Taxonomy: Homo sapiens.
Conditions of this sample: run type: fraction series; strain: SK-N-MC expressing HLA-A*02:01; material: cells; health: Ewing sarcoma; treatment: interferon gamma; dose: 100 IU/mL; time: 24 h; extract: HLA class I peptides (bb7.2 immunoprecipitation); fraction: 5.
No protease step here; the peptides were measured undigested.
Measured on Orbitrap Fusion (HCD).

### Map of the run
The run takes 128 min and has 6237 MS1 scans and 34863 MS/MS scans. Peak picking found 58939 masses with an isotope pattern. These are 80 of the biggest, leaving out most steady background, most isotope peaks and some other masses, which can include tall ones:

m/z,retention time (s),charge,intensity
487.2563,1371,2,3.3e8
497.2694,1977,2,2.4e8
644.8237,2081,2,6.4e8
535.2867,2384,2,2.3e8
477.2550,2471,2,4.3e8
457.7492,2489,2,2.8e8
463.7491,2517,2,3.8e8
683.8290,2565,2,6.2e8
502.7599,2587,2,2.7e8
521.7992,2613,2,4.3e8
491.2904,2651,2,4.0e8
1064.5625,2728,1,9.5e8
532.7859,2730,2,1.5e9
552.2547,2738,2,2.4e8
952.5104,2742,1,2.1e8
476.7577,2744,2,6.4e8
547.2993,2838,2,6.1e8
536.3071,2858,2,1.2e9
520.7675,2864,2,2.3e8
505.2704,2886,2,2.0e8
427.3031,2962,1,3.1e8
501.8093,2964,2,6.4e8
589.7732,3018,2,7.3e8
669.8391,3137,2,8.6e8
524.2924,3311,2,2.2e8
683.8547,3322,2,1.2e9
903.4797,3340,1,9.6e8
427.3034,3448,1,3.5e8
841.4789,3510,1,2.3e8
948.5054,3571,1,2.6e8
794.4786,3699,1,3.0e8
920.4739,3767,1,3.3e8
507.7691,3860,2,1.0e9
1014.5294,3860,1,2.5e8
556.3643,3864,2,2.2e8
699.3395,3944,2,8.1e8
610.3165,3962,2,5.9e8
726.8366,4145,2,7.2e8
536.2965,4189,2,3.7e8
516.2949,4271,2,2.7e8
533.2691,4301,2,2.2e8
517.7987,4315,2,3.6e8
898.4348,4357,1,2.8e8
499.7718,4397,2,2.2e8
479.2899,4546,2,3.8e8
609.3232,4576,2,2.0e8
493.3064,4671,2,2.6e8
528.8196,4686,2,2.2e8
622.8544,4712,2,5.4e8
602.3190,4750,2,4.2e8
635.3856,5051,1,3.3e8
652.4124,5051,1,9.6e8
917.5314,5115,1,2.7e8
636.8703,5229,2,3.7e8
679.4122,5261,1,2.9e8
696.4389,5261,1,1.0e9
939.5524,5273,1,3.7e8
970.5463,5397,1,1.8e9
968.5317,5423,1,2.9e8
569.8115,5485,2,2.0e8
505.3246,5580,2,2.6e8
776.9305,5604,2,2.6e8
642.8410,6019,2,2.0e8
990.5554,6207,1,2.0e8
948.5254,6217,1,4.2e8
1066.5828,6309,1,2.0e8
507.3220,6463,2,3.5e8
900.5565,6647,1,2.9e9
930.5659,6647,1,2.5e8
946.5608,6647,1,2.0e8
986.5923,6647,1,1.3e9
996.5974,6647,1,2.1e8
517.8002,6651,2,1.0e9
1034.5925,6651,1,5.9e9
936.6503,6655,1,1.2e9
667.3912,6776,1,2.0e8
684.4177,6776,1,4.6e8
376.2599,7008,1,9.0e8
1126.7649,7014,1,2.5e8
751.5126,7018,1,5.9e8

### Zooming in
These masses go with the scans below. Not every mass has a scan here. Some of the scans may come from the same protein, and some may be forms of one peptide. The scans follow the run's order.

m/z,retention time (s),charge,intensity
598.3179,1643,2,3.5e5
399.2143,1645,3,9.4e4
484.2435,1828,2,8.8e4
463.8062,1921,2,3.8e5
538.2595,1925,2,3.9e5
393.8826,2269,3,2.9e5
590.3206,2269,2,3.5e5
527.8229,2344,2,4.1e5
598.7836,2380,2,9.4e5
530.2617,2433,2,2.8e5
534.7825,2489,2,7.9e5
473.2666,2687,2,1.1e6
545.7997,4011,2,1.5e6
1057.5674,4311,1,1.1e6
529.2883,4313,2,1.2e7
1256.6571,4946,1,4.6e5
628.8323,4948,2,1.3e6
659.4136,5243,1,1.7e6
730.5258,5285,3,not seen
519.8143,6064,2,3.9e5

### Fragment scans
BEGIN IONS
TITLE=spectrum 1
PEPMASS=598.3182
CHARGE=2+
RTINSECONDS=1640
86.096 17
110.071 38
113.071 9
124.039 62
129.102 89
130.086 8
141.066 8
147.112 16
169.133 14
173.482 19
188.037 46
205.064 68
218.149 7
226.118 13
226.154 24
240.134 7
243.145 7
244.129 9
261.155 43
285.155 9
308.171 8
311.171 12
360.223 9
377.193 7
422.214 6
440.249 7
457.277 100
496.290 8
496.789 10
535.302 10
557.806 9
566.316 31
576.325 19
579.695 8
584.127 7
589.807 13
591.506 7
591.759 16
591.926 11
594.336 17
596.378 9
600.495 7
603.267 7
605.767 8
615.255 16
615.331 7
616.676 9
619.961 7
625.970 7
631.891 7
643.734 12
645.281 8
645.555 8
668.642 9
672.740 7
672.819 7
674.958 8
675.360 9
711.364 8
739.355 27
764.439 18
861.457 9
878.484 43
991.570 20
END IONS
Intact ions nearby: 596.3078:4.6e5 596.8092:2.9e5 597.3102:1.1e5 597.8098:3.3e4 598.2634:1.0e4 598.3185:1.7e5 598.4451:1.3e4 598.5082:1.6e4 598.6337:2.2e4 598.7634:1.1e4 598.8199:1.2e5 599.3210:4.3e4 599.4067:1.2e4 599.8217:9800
Matches:
1. GM(+15.99)INGLHPVNK (99%)
Interpreted peaks:
457.277  y4+
129.102  y1-H2O+
205.064  b2+
878.484  y8+
261.155  y2+
110.071  immonium H
566.316  parent-CH4SO++
739.355  b7+
991.570  y9+
764.439  y7+
86.096  immonium L/I
594.336  y5+
147.112  y1+
589.807  parent-NH3++
311.171  int PVN
496.789  y9++ isotope
244.129  y2-NH3+
861.457  y8-NH3+
675.360  b7-CH4SO+
360.223  y3+
285.155  int ING
308.171  int GLH
130.086  y1-NH3+
496.290  y9++
711.364  a7+
141.066  b2-CH4SO+
243.145  y2-H2O+
440.249  y4-NH3+
422.214  int NGLH

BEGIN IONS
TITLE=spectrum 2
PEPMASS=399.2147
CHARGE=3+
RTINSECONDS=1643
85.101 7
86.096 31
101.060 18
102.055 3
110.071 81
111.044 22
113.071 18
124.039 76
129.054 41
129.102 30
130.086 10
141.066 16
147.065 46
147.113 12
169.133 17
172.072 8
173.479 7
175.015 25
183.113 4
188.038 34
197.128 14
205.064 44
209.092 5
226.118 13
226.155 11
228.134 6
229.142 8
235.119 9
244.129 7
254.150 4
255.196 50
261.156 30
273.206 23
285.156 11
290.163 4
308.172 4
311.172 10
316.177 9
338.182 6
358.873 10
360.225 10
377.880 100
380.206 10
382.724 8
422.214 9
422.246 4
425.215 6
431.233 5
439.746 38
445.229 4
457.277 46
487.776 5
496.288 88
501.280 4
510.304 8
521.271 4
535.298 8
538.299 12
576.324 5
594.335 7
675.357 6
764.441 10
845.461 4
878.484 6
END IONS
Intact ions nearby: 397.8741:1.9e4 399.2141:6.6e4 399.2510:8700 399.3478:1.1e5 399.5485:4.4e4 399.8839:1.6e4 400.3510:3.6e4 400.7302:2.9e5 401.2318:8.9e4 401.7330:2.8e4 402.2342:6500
The same neutral mass as scan 1, in a different charge state and at about the same time. Recurring here: scan 1's y1+, y2+, y3+, y4+, y5+, y7+, y8+ and y9++.
Matches:
1. GM(+15.99)INGLHPVNK (99%)
Interpreted peaks:
377.880  parent-CH4SO+++
496.288  y9++
110.071  immonium H
457.277  y4+
205.064  b2+
439.746  y8++
86.096  immonium L/I
129.102  y1-H2O+
261.156  y2+
141.066  b2-CH4SO+
538.299  b6-CH4SO+
147.113  y1+
285.156  int ING
764.441  y7+
311.172  int PVN
380.206  y10+++
130.086  y1-NH3+
360.225  y3+
422.214  int NGLH
382.724  y7++
229.142  y4++
594.335  y5+
244.129  y2-NH3+
425.215  b5-CH4SO+
878.484  y8+
675.357  b7-CH4SO+
431.233  y8-NH3++
487.776  y9-NH3++
308.172  int GLH
254.150  b3-CH4SO+

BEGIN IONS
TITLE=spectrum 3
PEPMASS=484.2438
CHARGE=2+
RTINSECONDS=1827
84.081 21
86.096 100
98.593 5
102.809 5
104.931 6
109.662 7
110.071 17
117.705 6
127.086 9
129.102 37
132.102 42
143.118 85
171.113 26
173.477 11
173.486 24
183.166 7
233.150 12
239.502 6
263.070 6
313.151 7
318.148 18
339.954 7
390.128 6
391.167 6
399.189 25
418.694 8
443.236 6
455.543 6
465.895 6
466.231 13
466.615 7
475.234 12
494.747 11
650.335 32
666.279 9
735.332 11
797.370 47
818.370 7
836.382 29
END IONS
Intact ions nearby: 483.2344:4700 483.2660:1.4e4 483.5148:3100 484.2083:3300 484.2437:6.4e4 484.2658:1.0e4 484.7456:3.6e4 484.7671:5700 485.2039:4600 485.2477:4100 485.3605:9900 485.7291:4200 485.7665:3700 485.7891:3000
Matches:
1. GLM(+15.99)DKSSTI (80%)
Interpreted peaks:
86.096  immonium L/I
143.118  a2+
797.370  y7+
132.102  y1+
650.335  y6+
836.382  b8+
171.113  b2+
399.189  y7++
84.081  immonium K-NH3
318.148  b3+
475.234  parent-H2O++
233.150  y2+
735.332  b7+
418.694  b8++
818.370  b8-H2O+
263.070  int M(+15.99)D
391.167  int M(+15.99)DK

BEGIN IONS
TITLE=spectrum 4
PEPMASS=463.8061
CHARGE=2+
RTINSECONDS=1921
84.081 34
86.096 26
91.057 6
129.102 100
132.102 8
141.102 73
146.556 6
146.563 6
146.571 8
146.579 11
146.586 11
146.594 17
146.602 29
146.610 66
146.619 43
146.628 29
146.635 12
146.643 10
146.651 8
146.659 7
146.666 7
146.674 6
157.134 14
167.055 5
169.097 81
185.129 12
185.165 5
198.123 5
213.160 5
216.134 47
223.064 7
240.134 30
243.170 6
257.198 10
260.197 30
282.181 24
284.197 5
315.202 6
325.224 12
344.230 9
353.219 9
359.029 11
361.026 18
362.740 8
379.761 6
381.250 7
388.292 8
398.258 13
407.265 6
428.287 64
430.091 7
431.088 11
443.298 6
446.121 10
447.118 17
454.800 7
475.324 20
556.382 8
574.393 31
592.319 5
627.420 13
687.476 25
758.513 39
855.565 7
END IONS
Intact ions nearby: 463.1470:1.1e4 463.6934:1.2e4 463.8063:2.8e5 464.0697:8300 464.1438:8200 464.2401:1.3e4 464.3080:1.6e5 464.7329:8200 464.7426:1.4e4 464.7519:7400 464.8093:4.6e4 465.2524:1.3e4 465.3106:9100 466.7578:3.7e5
Matches:
1. APALVSKKL (99%)
Interpreted peaks:
169.097  b2+
141.102  a2+
428.287  y8++
216.134  int SK
758.513  y7+
84.081  immonium K-NH3
574.393  y5+
260.197  y2+
240.134  b3+
86.096  immonium L/I
687.476  y6+
282.181  int PAL
475.324  y4+
157.134  int AL-CO
398.258  b8++
325.224  a4+
185.129  int AL
257.198  int KK
353.219  b4+
344.230  int SKK
556.382  y5-H2O+
132.102  y1+
388.292  y3+
855.565  y8+
381.250  int PALV
454.800  parent-H2O++
315.202  int VSK
379.761  y7++
443.298  int VSKK
243.170  y2-NH3+
284.197  int ALV
198.123  int SK-H2O
213.160  int LV
185.165  int LV-CO

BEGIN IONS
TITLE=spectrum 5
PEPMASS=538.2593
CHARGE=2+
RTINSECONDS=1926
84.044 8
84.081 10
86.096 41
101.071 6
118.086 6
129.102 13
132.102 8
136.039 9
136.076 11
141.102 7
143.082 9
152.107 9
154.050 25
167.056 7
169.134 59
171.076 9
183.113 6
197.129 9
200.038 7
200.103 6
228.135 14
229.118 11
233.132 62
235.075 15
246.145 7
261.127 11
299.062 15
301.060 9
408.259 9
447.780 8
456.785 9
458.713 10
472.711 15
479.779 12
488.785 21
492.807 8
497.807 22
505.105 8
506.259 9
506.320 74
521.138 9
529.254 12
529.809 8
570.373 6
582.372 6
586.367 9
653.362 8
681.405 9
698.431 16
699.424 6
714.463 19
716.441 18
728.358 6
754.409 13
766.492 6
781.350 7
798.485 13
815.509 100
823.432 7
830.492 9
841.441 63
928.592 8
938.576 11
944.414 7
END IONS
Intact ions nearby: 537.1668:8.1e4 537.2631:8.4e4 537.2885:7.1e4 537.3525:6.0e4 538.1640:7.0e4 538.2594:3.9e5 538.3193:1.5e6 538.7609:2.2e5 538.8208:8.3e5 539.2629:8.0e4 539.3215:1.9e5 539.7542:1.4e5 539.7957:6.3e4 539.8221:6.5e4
Matches:
1. SM(+15.99)STTRTYI (99%)
Interpreted peaks:
841.441  y7+
86.096  immonium L/I
472.711  b8++
235.075  b2+
754.409  y6+
529.254  parent-H2O++
136.076  immonium Y
171.076  b2-CH4SO+
506.259  parent-CH4SO++
132.102  y1+
653.362  y5+
944.414  b8+
823.432  y7-H2O+
781.350  b7+
Another precursor seems to contribute: M(+15.99)ITKRLAQV, charge 2, m/z 538.32; its peaks: y1+ 118.086, y2+ 246.145, b2+ 261.127, y5+ 586.367, y6+ 714.463, y7+ 815.509, b7+ 830.492, y8+ 928.592

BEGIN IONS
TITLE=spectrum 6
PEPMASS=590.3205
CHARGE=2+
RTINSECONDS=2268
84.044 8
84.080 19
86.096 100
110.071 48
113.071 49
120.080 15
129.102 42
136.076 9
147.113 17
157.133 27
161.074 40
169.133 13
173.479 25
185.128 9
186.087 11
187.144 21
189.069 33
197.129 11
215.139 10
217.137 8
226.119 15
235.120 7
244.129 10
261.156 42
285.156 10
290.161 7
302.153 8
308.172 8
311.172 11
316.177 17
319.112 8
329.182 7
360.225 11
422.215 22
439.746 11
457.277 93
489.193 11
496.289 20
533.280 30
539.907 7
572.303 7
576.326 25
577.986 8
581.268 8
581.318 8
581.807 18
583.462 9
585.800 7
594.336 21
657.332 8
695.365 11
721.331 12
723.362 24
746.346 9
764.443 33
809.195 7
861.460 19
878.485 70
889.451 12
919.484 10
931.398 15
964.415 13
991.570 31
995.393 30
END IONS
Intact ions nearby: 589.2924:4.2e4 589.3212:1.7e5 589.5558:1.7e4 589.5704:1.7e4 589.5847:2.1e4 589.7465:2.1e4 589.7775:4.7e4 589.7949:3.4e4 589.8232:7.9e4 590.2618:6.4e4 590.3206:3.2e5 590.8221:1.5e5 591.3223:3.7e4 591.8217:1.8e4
Relative to scan 1, the neutral mass is about 16.00 Da lighter. Shared peaks include that scan's y2+, y3+, y4+, y5+, y7+, y8+, y9+ and y9++. Moved by the same mass: that scan's b2+ to 189.069, b7+ to 723.362.
Matches:
1. GMINGLHPVNK (99%)
Interpreted peaks:
86.096  immonium L/I
457.277  y4+
878.485  y8+
110.071  immonium H
261.156  y2+
129.102  y1-H2O+
161.074  a2+
189.069  b2+
764.443  y7+
991.570  y9+
723.362  b7+
422.215  int NGLH
594.336  y5+
496.289  y9++
861.460  y8-NH3+
84.080  immonium K-NH3
581.807  parent-NH3++
147.113  y1+
169.133  int PV-CO
197.129  int PV
360.225  y3+
439.746  y8++
311.172  int PVN
695.365  a7+
285.156  int ING
244.129  y2-NH3+
919.484  b9+
308.172  int GLH
302.153  b3+
581.318  parent-H2O++
235.120  int HP

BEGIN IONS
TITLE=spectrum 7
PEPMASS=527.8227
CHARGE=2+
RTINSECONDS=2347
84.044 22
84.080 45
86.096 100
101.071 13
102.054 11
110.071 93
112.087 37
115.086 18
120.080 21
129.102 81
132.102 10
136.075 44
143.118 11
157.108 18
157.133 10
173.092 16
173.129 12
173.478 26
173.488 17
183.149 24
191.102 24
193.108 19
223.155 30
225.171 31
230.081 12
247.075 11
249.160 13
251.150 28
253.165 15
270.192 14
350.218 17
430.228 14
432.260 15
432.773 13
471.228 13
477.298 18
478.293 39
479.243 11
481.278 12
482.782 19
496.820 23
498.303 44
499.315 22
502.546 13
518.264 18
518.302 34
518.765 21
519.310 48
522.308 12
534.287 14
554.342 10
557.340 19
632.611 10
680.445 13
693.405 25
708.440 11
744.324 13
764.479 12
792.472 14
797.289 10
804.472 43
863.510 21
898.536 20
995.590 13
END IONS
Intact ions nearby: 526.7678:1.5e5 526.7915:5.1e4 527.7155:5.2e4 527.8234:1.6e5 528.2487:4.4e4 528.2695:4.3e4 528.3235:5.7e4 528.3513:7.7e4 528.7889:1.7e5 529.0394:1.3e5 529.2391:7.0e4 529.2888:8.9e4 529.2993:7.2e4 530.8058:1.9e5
Matches:
1. RLVEPLRAT (90%)
Interpreted peaks:
86.096  immonium L/I
519.310  parent-NH3++
498.303  b4+
112.087  immonium R-NH3
191.102  y2+
84.044  immonium E-H2O
898.536  y8+
557.340  y5+
173.092  y2-H2O+
253.165  b2-NH3+
270.192  b2+
680.445  a6+
432.773  b7++
481.278  b4-NH3+
708.440  b6+
102.054  y1-H2O+

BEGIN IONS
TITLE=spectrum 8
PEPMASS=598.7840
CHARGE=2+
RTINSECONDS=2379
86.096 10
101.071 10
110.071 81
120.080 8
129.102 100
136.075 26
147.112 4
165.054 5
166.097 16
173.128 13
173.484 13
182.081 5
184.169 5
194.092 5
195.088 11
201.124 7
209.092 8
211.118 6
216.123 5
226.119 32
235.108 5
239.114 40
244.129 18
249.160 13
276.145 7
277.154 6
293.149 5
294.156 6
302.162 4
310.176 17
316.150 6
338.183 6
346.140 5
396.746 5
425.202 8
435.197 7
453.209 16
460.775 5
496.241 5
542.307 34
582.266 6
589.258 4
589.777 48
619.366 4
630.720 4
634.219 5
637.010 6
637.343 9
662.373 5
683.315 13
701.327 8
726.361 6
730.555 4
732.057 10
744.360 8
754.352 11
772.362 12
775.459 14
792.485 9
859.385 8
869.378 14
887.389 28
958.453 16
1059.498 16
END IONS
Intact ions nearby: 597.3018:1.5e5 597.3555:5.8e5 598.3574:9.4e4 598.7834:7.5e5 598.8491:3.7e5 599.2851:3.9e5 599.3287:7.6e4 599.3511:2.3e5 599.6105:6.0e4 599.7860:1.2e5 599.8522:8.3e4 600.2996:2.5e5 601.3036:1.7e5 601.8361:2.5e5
Matches:
1. HTVDFTADKY (99%)
Interpreted peaks:
110.071  immonium H
589.777  parent-H2O++
239.114  b2+
887.389  b8+
136.075  immonium Y
244.129  int DK
310.176  y2+
958.453  y8+
453.209  b4+
1059.498  y9+
869.378  b8-H2O+
173.128  int TV-CO
683.315  b6-H2O+
772.362  b7+
754.352  b7-H2O+
859.385  y7+
120.080  immonium F
701.327  b6+
744.360  y6+
425.202  y3+
435.197  b4-H2O+
201.124  int TV
316.150  int TVD
582.266  b5-H2O+
211.118  a2+
338.183  b3+
293.149  y2-NH3+
182.081  y1+
496.241  y4+

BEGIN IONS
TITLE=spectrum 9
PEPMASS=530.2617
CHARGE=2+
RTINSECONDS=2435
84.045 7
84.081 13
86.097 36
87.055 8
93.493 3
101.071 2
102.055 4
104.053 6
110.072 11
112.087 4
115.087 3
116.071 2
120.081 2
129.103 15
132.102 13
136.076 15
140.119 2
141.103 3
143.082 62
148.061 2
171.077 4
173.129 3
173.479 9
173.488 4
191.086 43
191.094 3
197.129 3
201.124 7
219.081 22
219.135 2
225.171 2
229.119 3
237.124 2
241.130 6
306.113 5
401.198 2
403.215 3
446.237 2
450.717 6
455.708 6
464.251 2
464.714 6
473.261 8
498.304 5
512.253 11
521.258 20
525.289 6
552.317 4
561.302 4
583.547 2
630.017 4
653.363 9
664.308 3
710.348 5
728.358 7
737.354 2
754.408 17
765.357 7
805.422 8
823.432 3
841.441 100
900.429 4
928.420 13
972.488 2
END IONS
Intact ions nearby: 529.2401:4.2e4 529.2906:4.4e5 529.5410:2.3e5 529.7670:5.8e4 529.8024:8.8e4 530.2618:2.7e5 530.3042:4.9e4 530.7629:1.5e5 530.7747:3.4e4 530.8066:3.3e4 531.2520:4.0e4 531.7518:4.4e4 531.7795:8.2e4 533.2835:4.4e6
Compared with scan 5, the neutral mass is about 16.00 Da lighter. Recurring here: scan 5's y1+, y5+, y6+ and y7+. Moved by the same mass, divided by the ion's charge: scan 5's b2+ to 219.081, b7+ to 765.357, b8+ to 928.420, b8++ to 464.714.
Matches:
1. SMSTTRTYI (99%)
Interpreted peaks:
841.441  y7+
191.086  a2+
86.097  immonium L/I
219.081  b2+
521.258  parent-H2O++
754.408  y6+
136.076  immonium Y
132.102  y1+
928.420  b8+
653.363  y5+
765.357  b7+
455.708  b8-H2O++
104.053  immonium M
464.714  b8++
306.113  b3+
112.087  immonium R-NH3
552.317  y4+
900.429  a8+
823.432  y7-H2O+
664.308  b6+
446.237  int STTR
972.488  y8+

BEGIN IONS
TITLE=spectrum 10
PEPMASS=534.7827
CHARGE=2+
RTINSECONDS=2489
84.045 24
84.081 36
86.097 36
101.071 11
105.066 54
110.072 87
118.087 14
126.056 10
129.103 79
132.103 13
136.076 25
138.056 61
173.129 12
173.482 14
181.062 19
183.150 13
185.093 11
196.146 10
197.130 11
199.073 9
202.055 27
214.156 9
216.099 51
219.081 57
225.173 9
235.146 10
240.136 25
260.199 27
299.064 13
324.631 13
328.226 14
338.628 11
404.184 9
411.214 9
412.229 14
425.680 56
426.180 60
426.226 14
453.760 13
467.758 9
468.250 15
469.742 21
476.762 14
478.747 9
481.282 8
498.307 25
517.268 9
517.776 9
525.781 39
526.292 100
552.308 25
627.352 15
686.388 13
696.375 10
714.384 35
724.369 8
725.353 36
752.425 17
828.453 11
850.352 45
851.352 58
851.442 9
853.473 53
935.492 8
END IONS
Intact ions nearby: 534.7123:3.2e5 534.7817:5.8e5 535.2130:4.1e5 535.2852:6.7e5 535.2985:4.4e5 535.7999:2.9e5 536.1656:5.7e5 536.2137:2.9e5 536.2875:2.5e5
Matches:
1. SQTTVYEKL (98%)
Interpreted peaks:
853.473  y7+
216.099  b2+
525.781  parent-H2O++
84.081  immonium K-NH3
86.097  immonium L/I
260.199  y2+
136.076  immonium Y
552.308  y4+
84.045  immonium E-H2O
752.425  y6+
132.103  y1+
101.071  immonium Q
517.268  b5+
199.073  b2-NH3+
Another precursor seems to contribute: RILDESHSI, charge 2, m/z 535.29; its peaks: b4+ 498.307, b5+ 627.352, b6+ 714.384, b7+ 851.442

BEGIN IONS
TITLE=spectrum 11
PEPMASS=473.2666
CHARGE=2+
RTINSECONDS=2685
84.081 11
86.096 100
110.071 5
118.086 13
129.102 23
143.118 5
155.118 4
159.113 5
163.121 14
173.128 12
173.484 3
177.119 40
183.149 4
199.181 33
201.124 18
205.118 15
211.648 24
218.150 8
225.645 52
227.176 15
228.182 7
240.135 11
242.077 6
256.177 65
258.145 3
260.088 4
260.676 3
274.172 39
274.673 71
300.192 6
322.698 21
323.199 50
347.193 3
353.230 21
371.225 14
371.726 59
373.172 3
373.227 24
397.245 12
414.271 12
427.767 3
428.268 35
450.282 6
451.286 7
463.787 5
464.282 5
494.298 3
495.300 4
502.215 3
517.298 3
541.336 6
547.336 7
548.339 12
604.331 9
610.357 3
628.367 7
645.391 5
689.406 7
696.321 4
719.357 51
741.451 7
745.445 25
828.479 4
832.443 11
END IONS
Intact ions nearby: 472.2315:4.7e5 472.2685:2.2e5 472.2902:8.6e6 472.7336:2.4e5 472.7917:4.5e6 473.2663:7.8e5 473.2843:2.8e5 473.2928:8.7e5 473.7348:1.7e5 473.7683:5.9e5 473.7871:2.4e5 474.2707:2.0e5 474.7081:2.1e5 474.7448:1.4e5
Matches:
1. LLDSGLEKA (99%)
Interpreted peaks:
86.096  immonium L/I
719.357  y7+
199.181  a2+
201.124  y2-NH3+
227.176  b2+
832.443  y8+
84.081  immonium K-NH3
240.135  int SGL-H2O
604.331  y6+
218.150  y2+
242.077  int DSG-H2O
260.088  int DSG
258.145  int SGL
347.193  y3+
373.172  int LDSG
517.298  y5+
Another precursor seems to contribute: RVPPPPPIA, charge 2, m/z 472.29; its peaks: b2+ 256.177, y3+ 300.192, b3+ 353.230, y4+ 397.245, b4+ 450.282, y5+ 494.298, b5+ 547.336

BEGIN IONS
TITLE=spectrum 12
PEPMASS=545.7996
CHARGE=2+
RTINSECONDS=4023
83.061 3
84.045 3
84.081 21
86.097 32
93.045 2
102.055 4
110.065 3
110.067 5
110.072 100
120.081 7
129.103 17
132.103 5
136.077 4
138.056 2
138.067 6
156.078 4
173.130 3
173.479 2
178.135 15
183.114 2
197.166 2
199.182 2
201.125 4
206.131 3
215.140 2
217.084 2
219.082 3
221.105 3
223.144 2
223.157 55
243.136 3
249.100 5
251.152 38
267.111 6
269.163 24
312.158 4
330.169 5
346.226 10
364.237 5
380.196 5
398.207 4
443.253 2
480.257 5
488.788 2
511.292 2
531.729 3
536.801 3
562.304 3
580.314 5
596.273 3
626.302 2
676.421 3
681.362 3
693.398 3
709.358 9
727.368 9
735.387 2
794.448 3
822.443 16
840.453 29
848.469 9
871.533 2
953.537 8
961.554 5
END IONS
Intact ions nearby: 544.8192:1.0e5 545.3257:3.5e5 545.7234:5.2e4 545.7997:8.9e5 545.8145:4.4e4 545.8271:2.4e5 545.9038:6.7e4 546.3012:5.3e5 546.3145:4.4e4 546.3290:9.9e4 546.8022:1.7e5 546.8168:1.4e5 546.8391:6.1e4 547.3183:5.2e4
Matches:
1. HIISELEHL (99%)
Interpreted peaks:
110.072  immonium H
223.157  a2+
251.152  b2+
86.097  immonium L/I
840.453  y7+
269.163  y2+
822.443  b7+
346.226  b3-H2O+
727.368  y6+
709.358  y6-H2O+
953.537  y8+
267.111  int EH
249.100  int EH-H2O
480.257  b8++
364.237  b3+
380.196  y3-H2O+
580.314  b5+
132.103  y1+
330.169  int ISE
102.055  immonium E
201.125  int IS
398.207  y3+
312.158  int ISE-H2O
693.398  b6+
173.130  int IS-CO
243.136  int EL
84.045  immonium E-H2O
536.801  parent-H2O++
562.304  b5-H2O+
794.448  a7+
217.084  int SE
443.253  int IISE
183.114  int IS-H2O
215.140  int EL-CO
511.292  y4+

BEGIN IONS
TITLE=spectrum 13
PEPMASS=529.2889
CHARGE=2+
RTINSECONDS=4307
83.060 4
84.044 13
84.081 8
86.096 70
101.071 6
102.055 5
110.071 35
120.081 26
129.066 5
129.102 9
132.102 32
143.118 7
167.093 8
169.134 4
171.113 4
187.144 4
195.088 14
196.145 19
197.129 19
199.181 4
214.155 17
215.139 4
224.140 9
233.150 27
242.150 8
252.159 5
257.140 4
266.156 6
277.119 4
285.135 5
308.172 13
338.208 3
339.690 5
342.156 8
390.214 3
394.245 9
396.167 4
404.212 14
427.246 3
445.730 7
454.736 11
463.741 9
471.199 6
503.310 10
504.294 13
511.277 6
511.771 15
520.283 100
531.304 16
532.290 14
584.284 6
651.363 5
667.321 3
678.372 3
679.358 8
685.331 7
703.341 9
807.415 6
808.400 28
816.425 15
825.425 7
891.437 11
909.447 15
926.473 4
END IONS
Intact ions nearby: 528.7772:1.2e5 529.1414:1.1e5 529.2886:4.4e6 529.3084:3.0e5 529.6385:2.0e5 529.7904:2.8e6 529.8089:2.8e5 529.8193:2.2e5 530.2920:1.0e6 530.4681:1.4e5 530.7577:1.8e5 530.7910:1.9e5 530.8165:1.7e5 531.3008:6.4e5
Matches:
1. QLLGHFETL (99%)
Interpreted peaks:
520.283  parent-H2O++
86.096  immonium L/I
110.071  immonium H
132.102  y1+
808.400  b7-NH3+
233.150  y2+
120.081  immonium F
214.155  a2+
531.304  b5-H2O+
909.447  b8-NH3+
816.425  y7+
195.088  int GH
532.290  b5-NH3+
404.212  b7-H2O++
84.044  immonium E-H2O
308.172  int LGH
454.736  b8-H2O++
463.741  b8++
224.140  b2-H2O+
703.341  y6+
394.245  b4-H2O+
167.093  int GH-CO
342.156  int GHF
242.150  b2+
679.358  b6-NH3+
685.331  y6-H2O+
143.118  int LG-CO
825.425  b7+
807.415  b7-H2O+
471.199  int GHFE
101.071  a1+
266.156  b5-H2O++
285.135  int HF
339.690  b6-H2O++
102.055  immonium E
215.139  y2-H2O+
926.473  b8+
257.140  int HF-CO
171.113  int LG
277.119  int FE
678.372  b6-H2O+
338.208  b3-NH3+

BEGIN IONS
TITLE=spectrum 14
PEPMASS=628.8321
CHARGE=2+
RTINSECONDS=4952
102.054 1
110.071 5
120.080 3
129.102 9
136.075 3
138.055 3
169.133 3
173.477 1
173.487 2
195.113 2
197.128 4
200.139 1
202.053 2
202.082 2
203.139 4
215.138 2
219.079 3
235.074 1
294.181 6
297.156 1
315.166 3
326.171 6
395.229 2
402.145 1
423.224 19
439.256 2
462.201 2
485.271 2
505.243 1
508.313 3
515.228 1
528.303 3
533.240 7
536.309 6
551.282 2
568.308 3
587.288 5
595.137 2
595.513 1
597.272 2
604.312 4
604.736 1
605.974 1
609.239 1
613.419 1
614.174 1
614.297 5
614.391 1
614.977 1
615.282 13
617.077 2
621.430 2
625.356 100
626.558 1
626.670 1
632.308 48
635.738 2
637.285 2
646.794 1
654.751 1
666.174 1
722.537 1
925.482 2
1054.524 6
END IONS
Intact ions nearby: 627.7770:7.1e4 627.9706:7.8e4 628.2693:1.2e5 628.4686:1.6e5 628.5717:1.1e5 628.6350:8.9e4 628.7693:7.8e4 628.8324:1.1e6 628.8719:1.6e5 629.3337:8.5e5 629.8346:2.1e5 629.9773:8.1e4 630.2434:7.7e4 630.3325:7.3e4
Matches:
1. AM(+15.99)SNLVPPVELA (99%)
Interpreted peaks:
625.356  y6+
632.308  b6+
423.224  int PPVE
615.282  b6-NH3+
533.240  b5+
1054.524  b10+
294.181  int VPP
536.309  int PPVEL
326.171  int PVE
614.297  b6-H2O+
197.128  int VP
604.312  a6+
203.139  y2+
169.133  int VP-CO
568.308  b6-CH4SO+
219.079  b2+
528.303  y5+
315.166  int SNL
195.113  int PP
202.082  int SN
462.201  int M(+15.99)SNL
925.482  b9+
439.256  int PVEL
102.054  immonium E
297.156  int SNL-H2O
505.243  a5+
402.145  b4-H2O+
235.074  int M(+15.99)S
515.228  b5-H2O+

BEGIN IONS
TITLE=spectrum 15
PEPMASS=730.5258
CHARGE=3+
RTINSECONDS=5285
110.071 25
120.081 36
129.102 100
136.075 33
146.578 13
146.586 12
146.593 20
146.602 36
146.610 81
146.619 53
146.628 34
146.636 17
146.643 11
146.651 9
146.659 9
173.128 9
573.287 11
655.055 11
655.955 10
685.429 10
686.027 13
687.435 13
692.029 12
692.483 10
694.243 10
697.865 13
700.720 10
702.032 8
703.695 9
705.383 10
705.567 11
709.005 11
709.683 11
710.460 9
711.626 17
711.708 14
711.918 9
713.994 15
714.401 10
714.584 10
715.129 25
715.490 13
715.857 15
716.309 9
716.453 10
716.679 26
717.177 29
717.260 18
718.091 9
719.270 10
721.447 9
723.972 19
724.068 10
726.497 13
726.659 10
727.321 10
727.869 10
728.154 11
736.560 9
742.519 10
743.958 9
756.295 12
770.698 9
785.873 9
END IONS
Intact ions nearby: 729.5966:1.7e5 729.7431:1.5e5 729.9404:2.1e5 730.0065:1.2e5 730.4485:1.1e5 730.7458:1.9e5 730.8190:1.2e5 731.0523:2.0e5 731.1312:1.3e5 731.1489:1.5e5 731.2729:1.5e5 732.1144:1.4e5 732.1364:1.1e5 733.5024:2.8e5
Matches: no confident match

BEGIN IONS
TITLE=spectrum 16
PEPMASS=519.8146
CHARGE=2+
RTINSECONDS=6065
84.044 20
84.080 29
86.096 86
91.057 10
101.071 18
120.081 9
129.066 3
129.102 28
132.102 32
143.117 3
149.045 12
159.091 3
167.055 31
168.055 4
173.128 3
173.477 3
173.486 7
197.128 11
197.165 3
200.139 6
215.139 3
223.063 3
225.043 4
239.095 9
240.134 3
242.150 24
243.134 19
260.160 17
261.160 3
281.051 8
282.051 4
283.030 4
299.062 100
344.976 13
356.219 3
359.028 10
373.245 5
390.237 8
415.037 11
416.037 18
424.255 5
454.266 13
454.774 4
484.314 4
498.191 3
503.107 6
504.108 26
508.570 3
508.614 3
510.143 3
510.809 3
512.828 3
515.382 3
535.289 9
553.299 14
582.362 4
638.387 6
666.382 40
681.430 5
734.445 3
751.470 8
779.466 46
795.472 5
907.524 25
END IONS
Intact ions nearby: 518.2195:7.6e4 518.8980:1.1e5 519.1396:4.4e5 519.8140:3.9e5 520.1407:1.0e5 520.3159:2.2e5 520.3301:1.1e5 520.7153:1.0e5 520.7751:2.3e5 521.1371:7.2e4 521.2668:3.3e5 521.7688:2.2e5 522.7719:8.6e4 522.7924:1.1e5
Matches:
1. (-17.03)-QLAKELIQL (90%)
2. NVPELILQL (5%)
Interpreted peaks for the leading candidate:
86.096  immonium L/I
779.466  b7+
666.382  b6+
132.102  y1+
84.080  immonium K-NH3
907.524  b8+
242.150  y2-H2O+
84.044  a1+
243.134  y2-NH3+
101.071  immonium Q
260.160  y2+
553.299  b5+
454.266  b8++
197.128  a2+
535.289  b5-H2O+
390.237  b7++
751.470  a7+
200.139  int AK
638.387  a6+
373.245  y3+
424.255  b4+
484.314  int KELI
510.809  parent-H2O++
356.219  y3-NH3+

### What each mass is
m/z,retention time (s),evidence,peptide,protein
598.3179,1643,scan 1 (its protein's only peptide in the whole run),GM(+15.99)INGLHPVNK,GTF3C4 (rests on one peptide)
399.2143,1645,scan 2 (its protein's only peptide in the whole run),GM(+15.99)INGLHPVNK,GTF3C4 (rests on one peptide)
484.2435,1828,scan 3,GLM(+15.99)DKSSTI (uncertain),"KIF14, if the peptide is right"
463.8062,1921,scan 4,APALVSKKL,ENO1
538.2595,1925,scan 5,SM(+15.99)STTRTYI,CAND1
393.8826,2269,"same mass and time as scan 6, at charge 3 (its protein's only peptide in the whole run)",GMINGLHPVNK,GTF3C4 (rests on one peptide)
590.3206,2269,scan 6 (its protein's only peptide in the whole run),GMINGLHPVNK,GTF3C4 (rests on one peptide)
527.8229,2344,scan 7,RLVEPLRAT,CAND1
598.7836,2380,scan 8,HTVDFTADKY,UTP15
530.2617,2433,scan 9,SMSTTRTYI,CAND1
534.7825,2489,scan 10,SQTTVYEKL,KIF14
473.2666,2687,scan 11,LLDSGLEKA,KIF14
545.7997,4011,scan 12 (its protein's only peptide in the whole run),HIISELEHL,PLEKHM1 (rests on one peptide)
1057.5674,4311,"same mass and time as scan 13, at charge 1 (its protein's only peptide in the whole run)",QLLGHFETL,KLF11 (rests on one peptide)
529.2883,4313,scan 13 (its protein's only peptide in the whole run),QLLGHFETL,KLF11 (rests on one peptide)
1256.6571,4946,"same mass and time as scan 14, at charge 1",AM(+15.99)SNLVPPVELA,GNAS
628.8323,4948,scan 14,AM(+15.99)SNLVPPVELA,GNAS
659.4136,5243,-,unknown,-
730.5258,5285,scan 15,unknown,-
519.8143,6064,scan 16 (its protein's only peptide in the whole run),(-17.03)-QLAKELIQL,TGDS (rests on one peptide)

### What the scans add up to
- Scans 5, 7 and 9: 2 peptides of Cullin-associated NEDD8-dissociated protein 1 (CAND1, Q86VP6). These scans cover residues 227-235 and 1144-1152 of its 1230 residues.
- Scans 10 and 11: 2 peptides of Kinesin-like protein KIF14 (KIF14, Q15058). These scans cover residues 419-427 and 1428-1436 of its 1648 residues. Scan 3 may belong here too.